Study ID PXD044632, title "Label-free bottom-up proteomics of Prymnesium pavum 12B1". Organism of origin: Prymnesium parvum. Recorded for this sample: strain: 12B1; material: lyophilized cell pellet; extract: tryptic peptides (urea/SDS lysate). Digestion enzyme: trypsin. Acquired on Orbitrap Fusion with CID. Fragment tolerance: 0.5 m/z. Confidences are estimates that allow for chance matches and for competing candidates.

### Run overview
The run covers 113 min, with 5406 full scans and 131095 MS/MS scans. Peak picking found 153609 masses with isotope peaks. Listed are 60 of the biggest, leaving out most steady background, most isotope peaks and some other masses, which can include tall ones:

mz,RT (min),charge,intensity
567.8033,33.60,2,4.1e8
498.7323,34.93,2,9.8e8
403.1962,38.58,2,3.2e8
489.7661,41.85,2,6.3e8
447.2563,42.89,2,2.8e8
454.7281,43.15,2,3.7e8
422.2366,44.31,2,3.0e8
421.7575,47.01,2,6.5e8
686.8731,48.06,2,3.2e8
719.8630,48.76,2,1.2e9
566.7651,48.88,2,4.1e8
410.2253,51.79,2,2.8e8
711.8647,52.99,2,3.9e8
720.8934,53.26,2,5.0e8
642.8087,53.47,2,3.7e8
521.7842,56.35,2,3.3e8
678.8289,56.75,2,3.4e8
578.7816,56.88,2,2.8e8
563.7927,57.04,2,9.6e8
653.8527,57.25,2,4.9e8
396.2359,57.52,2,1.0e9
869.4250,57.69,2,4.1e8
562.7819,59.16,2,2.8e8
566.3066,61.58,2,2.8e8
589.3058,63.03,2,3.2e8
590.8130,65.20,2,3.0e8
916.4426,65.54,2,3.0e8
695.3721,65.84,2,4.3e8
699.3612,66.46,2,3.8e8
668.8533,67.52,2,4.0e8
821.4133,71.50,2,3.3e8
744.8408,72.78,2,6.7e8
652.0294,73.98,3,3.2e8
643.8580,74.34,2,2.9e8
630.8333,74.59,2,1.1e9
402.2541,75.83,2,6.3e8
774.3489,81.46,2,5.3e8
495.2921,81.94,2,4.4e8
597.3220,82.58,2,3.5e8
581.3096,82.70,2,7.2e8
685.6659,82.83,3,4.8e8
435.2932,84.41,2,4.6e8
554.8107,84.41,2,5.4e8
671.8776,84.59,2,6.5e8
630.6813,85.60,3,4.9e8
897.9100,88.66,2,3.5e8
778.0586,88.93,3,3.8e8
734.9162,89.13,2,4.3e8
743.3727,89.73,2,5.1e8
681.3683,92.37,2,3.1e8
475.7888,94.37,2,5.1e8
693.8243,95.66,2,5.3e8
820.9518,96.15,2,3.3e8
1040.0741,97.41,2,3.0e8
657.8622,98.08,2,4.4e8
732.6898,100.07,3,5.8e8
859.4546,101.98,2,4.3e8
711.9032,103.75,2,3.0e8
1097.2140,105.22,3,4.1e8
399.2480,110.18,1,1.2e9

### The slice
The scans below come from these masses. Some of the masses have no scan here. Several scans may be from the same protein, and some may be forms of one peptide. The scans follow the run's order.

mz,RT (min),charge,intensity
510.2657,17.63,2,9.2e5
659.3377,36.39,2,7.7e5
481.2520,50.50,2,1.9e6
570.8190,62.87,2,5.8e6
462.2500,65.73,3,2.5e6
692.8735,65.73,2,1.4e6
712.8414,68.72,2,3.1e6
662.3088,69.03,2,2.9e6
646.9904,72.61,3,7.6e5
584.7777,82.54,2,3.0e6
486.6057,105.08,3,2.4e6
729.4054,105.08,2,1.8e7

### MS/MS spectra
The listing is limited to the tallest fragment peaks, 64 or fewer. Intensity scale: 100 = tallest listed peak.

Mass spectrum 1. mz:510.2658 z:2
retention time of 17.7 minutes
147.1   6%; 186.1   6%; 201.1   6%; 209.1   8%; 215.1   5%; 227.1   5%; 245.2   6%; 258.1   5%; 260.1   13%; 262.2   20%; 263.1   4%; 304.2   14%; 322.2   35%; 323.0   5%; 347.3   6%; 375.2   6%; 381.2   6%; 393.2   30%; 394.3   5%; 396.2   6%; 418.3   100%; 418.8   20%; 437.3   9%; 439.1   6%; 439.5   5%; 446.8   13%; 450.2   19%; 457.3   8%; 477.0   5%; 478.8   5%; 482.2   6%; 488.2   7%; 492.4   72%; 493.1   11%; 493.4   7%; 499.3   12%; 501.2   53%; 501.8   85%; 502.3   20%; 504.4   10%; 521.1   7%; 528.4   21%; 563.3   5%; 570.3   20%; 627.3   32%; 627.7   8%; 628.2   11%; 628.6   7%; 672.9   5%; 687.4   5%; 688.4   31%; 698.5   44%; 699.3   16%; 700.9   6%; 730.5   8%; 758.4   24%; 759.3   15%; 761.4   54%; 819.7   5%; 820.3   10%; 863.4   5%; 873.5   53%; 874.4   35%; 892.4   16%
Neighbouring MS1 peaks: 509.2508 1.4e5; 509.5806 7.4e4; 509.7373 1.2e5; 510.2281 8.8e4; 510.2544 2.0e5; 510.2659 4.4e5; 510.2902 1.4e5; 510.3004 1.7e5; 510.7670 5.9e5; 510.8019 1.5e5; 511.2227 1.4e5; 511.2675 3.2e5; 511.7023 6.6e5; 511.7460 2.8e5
Match: RIDNKMDK (confidence 0.80)
From: Fringe-like glycosyltransferase domain-containing protein (AB1Y20_007171, A0AB34IU08), if the peptide is right
Explained peaks: 147.1 [y1], 245.2 [y2-17], 262.2 [y2], 375.2 [y3-18], 393.2 [y3], 394.3 [y3 iso1], 437.3 [b7(2+)], 482.2 [b4-17], 499.3 [b4], 501.2 [parent-18(2+)], 627.3 [b5], 730.5 [a6], 758.4 [b6], 759.3 [b6 iso1], 863.4 [y7], 873.5 [b7], 874.4 [b7 iso1]

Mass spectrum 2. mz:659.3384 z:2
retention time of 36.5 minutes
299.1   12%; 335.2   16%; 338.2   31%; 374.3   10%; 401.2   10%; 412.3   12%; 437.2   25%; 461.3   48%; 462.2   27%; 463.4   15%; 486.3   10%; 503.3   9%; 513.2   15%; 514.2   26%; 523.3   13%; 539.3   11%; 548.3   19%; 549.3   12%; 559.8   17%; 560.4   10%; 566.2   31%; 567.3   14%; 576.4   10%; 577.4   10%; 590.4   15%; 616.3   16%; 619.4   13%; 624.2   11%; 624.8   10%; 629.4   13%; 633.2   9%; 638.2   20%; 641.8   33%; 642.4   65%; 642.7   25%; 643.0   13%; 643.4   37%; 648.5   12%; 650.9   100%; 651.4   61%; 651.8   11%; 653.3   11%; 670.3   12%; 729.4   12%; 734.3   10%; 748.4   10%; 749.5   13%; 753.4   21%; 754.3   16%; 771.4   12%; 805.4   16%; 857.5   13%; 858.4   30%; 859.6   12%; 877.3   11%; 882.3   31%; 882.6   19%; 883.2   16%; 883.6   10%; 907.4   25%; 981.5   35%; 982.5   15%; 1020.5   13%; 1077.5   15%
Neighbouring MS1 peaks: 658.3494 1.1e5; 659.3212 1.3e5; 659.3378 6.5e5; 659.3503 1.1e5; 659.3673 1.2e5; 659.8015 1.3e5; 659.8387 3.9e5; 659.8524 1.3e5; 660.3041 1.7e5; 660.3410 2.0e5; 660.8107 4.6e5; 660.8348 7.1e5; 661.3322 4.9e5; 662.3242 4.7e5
Match: AVQITADASSAQR (confidence 0.99)
From: Uncharacterized protein (AB1Y20_022632, A0AB34JJD8)
Explained peaks: 299.1 [b3], 374.3 [y3], 412.3 [b4], 461.3 [y4], 513.2 [b5], 548.3 [y5], 619.4 [y6], 734.3 [y7], 753.4 [b8-17], 805.4 [y8], 857.5 [b9]

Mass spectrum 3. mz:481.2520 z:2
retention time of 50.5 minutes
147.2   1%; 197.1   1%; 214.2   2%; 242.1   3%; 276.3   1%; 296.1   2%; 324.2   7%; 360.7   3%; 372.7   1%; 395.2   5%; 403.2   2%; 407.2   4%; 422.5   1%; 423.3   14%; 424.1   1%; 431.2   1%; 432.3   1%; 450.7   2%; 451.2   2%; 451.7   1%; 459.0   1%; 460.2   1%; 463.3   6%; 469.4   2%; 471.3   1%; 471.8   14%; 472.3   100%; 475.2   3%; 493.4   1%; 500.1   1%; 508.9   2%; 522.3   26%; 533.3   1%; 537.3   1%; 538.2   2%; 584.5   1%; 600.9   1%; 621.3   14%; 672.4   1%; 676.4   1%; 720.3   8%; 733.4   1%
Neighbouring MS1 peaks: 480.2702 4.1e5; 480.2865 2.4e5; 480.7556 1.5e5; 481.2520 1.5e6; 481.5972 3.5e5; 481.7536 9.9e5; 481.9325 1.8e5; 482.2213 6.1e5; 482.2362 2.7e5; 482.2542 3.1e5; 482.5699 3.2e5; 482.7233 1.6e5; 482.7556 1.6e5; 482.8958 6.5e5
Match: QLVVDMEK (confidence 0.99)
From: aspartate--tRNA ligase (AB1Y20_013434, A0AB34II90)
Explained peaks: 242.1 [b2], 324.2 [b3-17], 360.7 [y6(2+)], 407.2 [y3], 423.3 [b4-17], 424.1 [b4-17 iso1], 472.3 [parent-18(2+)], 522.3 [y4], 538.2 [b5-17], 621.3 [y5], 720.3 [y6]

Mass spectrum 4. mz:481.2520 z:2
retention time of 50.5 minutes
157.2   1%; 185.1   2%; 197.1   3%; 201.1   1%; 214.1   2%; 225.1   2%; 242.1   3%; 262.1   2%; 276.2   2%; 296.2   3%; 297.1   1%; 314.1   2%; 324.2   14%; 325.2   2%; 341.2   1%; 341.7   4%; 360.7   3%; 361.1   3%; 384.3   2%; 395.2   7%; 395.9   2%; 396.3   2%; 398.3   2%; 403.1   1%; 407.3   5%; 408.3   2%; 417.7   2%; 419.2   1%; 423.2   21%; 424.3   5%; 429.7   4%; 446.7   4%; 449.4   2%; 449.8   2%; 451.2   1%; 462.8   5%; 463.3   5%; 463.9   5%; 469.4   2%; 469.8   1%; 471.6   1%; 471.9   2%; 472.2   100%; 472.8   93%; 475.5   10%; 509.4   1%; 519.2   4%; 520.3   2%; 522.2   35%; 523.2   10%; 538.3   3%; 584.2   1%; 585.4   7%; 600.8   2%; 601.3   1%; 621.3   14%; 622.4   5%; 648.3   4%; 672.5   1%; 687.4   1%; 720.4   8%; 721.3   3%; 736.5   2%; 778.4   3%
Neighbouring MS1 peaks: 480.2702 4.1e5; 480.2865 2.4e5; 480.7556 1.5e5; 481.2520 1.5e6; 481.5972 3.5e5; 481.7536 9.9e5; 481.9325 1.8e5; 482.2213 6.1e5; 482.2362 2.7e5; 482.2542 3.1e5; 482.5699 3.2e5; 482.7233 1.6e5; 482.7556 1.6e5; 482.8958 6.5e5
Same precursor as scan 3 and at about the same time. Shared peaks include scan 3's b2, y3, y4, y5, y6 and y6(2+).
Match: QLVVDMEK (confidence 0.99)
From: aspartate--tRNA ligase (AB1Y20_013434, A0AB34II90)
Explained peaks: 242.1 [b2], 276.2 [y2], 324.2 [b3-17], 360.7 [y6(2+)], 407.3 [y3], 408.3 [y3 iso1], 423.2 [b4-17], 424.3 [b4-17 iso1], 472.2 [parent-18(2+)], 522.2 [y4], 523.2 [y4 iso1], 538.3 [b5-17], 621.3 [y5], 622.4 [y5 iso1], 720.4 [y6], 721.3 [y6 iso1]

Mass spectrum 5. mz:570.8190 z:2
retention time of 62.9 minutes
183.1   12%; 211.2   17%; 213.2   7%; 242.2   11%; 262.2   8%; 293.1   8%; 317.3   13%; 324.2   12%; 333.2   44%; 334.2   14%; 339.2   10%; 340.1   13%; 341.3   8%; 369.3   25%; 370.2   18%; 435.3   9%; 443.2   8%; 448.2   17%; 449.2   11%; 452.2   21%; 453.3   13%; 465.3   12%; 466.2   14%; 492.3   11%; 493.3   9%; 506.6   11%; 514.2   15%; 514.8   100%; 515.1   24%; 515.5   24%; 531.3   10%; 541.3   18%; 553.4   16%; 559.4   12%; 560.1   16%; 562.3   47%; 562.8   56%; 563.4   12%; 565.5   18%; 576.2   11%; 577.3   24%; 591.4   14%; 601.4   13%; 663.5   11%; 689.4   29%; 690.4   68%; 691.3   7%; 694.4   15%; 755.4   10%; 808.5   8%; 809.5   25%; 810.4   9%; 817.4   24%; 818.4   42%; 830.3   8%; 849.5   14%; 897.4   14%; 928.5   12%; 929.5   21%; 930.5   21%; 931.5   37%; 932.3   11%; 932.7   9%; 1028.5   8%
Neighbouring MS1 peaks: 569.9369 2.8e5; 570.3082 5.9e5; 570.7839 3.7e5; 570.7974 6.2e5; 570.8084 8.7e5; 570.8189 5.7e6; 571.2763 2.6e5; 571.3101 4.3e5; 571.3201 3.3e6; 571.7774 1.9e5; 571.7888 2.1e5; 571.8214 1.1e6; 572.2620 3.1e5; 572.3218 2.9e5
Match: LPLQLQDASR (confidence 0.99)
From: aspartate--tRNA ligase (AB1Y20_013434, A0AB34II90)
Explained peaks: 183.1 [a2], 211.2 [b2], 262.2 [y2], 324.2 [b3], 333.2 [y3], 435.3 [b4-17], 448.2 [y4], 452.2 [b4], 562.3 [parent-18(2+)], 565.5 [b5], 576.2 [y5], 689.4 [y6], 808.5 [b7], 817.4 [y7], 930.5 [y8]

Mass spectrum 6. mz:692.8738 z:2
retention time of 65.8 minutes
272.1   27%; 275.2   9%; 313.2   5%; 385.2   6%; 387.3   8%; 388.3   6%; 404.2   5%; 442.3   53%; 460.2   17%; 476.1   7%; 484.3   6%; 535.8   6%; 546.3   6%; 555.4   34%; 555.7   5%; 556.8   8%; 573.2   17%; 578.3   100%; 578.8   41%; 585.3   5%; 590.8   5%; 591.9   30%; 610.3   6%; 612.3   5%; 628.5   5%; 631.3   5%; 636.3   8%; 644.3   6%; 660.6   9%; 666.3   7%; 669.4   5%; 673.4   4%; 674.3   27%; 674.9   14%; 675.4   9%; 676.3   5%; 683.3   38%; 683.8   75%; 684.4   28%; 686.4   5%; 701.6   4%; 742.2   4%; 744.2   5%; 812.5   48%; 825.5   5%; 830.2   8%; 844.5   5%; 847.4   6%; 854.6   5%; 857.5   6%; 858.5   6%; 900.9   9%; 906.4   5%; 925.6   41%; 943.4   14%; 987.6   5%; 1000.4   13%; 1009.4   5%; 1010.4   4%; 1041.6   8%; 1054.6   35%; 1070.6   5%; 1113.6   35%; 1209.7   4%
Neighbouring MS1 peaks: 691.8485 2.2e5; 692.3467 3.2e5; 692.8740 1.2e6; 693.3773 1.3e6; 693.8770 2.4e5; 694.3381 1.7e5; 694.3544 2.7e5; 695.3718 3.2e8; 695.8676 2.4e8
Match: SDKELQELGLPR (confidence 0.99)
From: aspartate--tRNA ligase (AB1Y20_013434, A0AB34II90)
Explained peaks: 272.1 [y2], 313.2 [b3-18], 385.2 [y3], 442.3 [y4], 460.2 [b4], 555.4 [y5], 573.2 [b5], 591.9 [y10(2+)], 666.3 [y6-18], 673.4 [a6], 683.8 [parent-18(2+)], 812.5 [y7], 925.6 [y8], 943.4 [b8], 1000.4 [b9], 1054.6 [y9], 1113.6 [b10]

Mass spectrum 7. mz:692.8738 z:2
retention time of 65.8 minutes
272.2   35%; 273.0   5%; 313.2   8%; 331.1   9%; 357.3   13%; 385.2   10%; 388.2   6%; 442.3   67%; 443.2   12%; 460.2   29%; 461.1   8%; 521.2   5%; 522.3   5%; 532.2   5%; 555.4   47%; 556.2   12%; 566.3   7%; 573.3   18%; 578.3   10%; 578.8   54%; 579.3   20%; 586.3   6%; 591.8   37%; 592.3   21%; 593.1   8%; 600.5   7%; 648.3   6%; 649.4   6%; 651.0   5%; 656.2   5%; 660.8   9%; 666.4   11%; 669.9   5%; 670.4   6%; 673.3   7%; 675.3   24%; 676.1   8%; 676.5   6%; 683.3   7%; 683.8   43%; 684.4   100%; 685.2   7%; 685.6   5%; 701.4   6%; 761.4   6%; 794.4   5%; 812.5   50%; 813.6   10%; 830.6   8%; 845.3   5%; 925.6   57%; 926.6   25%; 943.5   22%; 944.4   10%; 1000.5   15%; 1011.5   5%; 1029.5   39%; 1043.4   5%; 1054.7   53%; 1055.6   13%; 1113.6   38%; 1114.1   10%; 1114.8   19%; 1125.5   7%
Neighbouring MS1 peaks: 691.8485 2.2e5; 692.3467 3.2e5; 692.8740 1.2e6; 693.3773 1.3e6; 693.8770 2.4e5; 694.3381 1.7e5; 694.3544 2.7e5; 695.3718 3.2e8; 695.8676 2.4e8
Same precursor as scan 6 and at about the same time. Shared peaks include scan 6's y2, y3, y4, y5, y7, y8, y9 and y10(2+).
Match: SDKELQELGLPR (confidence 0.99)
From: aspartate--tRNA ligase (AB1Y20_013434, A0AB34II90)
Explained peaks: 272.2 [y2], 313.2 [b3-18], 331.1 [b3], 385.2 [y3], 442.3 [y4], 460.2 [b4], 461.1 [b4 iso1], 555.4 [y5], 573.3 [b5], 591.8 [y10(2+)], 649.4 [y11(2+)], 666.4 [y6-18], 683.3 [b6-18], 683.8 [parent-18(2+)], 684.4 [y6], 685.2 [y6 iso1], 701.4 [b6], 794.4 [y7-18], 812.5 [y7], 813.6 [y7 iso1], 830.6 [b7], 925.6 [y8], 926.6 [y8 iso1], 943.5 [b8], 944.4 [b8 iso1], 1000.5 [b9], 1054.7 [y9], 1055.6 [y9 iso1], 1113.6 [b10]

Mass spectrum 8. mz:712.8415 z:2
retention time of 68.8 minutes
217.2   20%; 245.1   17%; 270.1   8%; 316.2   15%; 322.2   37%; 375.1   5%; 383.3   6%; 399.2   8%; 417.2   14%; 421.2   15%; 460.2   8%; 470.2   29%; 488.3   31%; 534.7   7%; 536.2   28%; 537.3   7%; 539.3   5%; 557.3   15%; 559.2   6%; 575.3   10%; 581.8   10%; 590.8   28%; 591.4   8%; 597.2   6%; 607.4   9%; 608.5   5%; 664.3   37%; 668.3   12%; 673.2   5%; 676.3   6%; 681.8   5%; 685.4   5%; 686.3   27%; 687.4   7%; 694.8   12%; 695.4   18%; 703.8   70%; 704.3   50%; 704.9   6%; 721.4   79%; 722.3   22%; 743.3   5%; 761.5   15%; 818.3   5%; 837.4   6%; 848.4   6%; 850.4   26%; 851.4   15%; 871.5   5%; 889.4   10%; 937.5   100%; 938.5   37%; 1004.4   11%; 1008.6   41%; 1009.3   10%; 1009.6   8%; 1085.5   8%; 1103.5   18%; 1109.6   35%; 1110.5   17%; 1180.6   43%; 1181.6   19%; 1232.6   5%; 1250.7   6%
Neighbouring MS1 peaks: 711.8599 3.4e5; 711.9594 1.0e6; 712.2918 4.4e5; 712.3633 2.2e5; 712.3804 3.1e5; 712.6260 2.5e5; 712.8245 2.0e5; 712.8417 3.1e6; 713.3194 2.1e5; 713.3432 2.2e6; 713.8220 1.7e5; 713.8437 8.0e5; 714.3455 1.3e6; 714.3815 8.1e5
Match: MIATASEGGADVFR (confidence 0.99)
From: aspartate--tRNA ligase (AB1Y20_013434, A0AB34II90)
Explained peaks: 217.2 [a2], 245.1 [b2], 316.2 [b3], 322.2 [y2], 399.2 [b4-18], 417.2 [b4], 421.2 [y3], 470.2 [b5-18], 488.3 [b5], 536.2 [y4], 537.3 [y4 iso1], 557.3 [b6-18], 575.3 [b6], 581.8 [y12-18(2+)], 590.8 [y12(2+)], 607.4 [y5], 664.3 [y6], 676.3 [a7], 686.3 [b7-18], 687.4 [b7-18 iso1], 703.8 [parent-18(2+)], 721.4 [y7], 722.3 [y7 iso1], 743.3 [b8-18], 761.5 [b8], 818.3 [b9], 850.4 [y8], 851.4 [y8 iso1], 871.5 [b10-18], 889.4 [b10], 937.5 [y9], 938.5 [y9 iso1], 1004.4 [b11], 1008.6 [y10], 1085.5 [b12-18], 1103.5 [b12], 1109.6 [y11], 1110.5 [y11 iso1], 1180.6 [y12], 1181.6 [y12 iso1], 1232.6 [b13-18], 1250.7 [b13]

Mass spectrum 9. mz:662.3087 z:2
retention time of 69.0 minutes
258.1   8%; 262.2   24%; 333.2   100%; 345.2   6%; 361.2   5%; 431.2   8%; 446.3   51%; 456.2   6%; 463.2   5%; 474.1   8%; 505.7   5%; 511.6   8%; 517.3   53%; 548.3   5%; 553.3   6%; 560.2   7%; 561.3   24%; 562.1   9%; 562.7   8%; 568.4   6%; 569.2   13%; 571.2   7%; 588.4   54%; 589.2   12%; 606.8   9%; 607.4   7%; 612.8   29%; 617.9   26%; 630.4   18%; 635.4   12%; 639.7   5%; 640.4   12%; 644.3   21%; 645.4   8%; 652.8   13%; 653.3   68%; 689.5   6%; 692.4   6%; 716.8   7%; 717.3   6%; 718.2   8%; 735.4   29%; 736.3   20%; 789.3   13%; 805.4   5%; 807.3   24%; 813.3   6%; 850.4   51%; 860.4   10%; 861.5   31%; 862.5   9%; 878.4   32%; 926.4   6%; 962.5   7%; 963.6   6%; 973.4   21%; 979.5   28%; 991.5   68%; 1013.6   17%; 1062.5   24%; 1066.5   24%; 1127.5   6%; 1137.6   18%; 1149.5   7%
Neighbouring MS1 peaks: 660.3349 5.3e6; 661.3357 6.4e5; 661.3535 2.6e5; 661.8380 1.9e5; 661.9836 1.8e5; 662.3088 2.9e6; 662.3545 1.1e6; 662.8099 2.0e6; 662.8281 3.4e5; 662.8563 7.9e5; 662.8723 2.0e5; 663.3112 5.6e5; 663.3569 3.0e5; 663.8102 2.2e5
Match: GEASEDFAAIASR (confidence 0.99)
From: aspartate--tRNA ligase (AB1Y20_013434, A0AB34II90)
Explained peaks: 258.1 [b3], 262.2 [y2], 333.2 [y3], 345.2 [b4], 446.3 [y4], 456.2 [b5-18], 474.1 [b5], 517.3 [y5], 569.2 [y11(2+)], 571.2 [b6-18], 588.4 [y6], 589.2 [b6], 653.3 [parent-18(2+)], 717.3 [y7-18], 718.2 [b7-18], 735.4 [y7], 736.3 [b7], 789.3 [b8-18], 807.3 [b8], 850.4 [y8], 860.4 [b9-18], 878.4 [b9], 962.5 [y9-17], 973.4 [b10-18], 979.5 [y9], 991.5 [b10], 1062.5 [b11], 1066.5 [y10], 1137.6 [y11], 1149.5 [b12]

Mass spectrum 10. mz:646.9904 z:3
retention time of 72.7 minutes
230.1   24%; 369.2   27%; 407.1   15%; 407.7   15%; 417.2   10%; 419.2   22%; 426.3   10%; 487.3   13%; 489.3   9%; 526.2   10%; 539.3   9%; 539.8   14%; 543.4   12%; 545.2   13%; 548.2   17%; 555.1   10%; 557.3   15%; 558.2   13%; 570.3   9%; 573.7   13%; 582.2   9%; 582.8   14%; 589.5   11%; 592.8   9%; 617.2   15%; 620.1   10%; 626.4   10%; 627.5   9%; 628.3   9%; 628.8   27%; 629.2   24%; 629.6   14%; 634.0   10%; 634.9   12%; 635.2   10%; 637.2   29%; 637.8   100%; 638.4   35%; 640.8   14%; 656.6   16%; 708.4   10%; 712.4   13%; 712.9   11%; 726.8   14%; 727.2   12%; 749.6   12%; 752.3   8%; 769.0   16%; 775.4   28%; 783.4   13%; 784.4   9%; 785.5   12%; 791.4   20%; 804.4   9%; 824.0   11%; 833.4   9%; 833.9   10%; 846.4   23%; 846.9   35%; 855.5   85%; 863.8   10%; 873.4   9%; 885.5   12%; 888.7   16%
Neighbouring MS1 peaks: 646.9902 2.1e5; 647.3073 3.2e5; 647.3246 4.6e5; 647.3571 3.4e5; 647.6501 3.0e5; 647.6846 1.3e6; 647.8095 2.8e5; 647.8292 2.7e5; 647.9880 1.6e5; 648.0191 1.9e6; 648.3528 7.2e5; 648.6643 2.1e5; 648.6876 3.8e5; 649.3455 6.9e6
Match: TQQEGLEHQIQVEPFR (confidence 0.90)
From: Uncharacterized protein (AB1Y20_022632, A0AB34JJD8)
Explained peaks: 230.1 [b2], 419.2 [y3], 487.3 [b4], 526.2 [b9(2+) or b5-18], 548.2 [y4], 582.8 [b10(2+)], 637.8 [b11-18(2+)], 726.8 [y12(2+)], 775.4 [y6], 791.4 [y13(2+)], 846.9 [y14-18(2+) or y14-17(2+)], 855.5 [y14(2+)]

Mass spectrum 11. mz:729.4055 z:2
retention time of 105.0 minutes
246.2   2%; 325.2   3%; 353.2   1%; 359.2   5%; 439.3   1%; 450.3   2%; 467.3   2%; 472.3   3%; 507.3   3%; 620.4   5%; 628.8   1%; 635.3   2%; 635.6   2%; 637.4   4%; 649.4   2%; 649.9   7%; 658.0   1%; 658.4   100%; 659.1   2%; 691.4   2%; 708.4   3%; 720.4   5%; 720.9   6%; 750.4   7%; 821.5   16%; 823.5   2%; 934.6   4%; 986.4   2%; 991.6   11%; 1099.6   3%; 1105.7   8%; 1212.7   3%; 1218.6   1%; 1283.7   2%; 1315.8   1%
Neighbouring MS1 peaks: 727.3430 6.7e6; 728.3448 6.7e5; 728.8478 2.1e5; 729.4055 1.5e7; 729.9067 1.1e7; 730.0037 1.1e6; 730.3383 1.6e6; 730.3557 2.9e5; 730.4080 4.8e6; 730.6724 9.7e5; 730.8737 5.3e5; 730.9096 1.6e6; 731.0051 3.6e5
Match: AAPLNGLADYIIAR (confidence 0.99)
From: Geranylgeranyl diphosphate synthase (AB1Y20_020703, A0AB34JU98)
Explained peaks: 246.2 [y2], 325.2 [a4], 353.2 [b4], 359.2 [y3], 450.3 [b5-17], 467.3 [b5], 472.3 [y4], 507.3 [b6-17], 620.4 [b7-17], 637.4 [b7], 649.4 [y12-18(2+)], 658.4 [y12(2+)], 691.4 [b8-17], 708.4 [b8], 720.4 [parent-18(2+)], 750.4 [y6], 821.5 [y7], 823.5 [b9], 934.6 [y8], 991.6 [y9], 1099.6 [b11], 1105.7 [y10], 1212.7 [b12], 1283.7 [b13]

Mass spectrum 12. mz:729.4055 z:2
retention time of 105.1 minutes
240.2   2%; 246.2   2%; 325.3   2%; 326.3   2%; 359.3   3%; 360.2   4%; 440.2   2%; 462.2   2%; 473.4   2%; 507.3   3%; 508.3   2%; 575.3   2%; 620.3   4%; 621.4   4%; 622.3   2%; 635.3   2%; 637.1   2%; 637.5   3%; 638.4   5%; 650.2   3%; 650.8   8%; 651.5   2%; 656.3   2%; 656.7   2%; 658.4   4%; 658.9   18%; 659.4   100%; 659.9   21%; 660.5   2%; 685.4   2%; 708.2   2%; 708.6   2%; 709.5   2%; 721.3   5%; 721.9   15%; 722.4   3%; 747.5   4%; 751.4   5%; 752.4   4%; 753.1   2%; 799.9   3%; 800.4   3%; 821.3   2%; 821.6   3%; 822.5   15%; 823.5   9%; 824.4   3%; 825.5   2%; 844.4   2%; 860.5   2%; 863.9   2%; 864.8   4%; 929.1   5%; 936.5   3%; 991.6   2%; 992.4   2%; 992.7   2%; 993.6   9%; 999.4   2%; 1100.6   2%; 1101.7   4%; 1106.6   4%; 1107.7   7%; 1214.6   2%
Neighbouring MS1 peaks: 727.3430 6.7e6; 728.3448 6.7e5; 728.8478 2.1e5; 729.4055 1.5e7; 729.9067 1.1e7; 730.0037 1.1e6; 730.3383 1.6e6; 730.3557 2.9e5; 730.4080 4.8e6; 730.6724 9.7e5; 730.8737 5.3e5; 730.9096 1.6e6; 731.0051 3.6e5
Same precursor as scan 11 and at about the same time. The peaks in common include that scan's b7, y3, y7, y9 and y12(2+).
Match: AAPLNGLADYIIAR (confidence 0.90)
From: Geranylgeranyl diphosphate synthase (AB1Y20_020703, A0AB34JU98)
Explained peaks: 359.3 [y3], 507.3 [b6-17], 620.3 [b7-17], 637.5 [b7], 658.9 [y12(2+)], 821.6 [y7], 991.6 [y9]

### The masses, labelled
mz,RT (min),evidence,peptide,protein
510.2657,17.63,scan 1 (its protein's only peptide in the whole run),RIDNKMDK (uncertain),"Fringe-like glycosyltransferase domain-containing protein (A0AB34IU08), if the peptide is right (rests on one peptide)"
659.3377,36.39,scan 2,AVQITADASSAQR,Uncharacterized protein (A0AB34JJD8)
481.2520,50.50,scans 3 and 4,QLVVDMEK,aspartate--tRNA ligase (A0AB34II90)
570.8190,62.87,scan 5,LPLQLQDASR,aspartate--tRNA ligase (A0AB34II90)
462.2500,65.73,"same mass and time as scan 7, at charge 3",SDKELQELGLPR,aspartate--tRNA ligase (A0AB34II90)
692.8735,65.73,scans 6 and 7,SDKELQELGLPR,aspartate--tRNA ligase (A0AB34II90)
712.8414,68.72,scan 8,MIATASEGGADVFR,aspartate--tRNA ligase (A0AB34II90)
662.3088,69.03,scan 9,GEASEDFAAIASR,aspartate--tRNA ligase (A0AB34II90)
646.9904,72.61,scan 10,TQQEGLEHQIQVEPFR,Uncharacterized protein (A0AB34JJD8)
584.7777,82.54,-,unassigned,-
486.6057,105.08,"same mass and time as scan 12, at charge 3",AAPLNGLADYIIAR,Geranylgeranyl diphosphate synthase (A0AB34JU98)
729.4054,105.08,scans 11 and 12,AAPLNGLADYIIAR,Geranylgeranyl diphosphate synthase (A0AB34JU98)

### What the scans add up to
- Scans 2 and 10: 2 peptides of Uncharacterized protein (AB1Y20_022632, A0AB34JJD8). These scans cover residues 451-466 and 636-648 of its 822 residues.
- Scans 3, 4, 5, 6, 7, 8 and 9: 5 peptides of aspartate--tRNA ligase (AB1Y20_013434, A0AB34II90). These scans cover residues 57-69, 276-297, 347-360 and 515-522 of its 669 residues.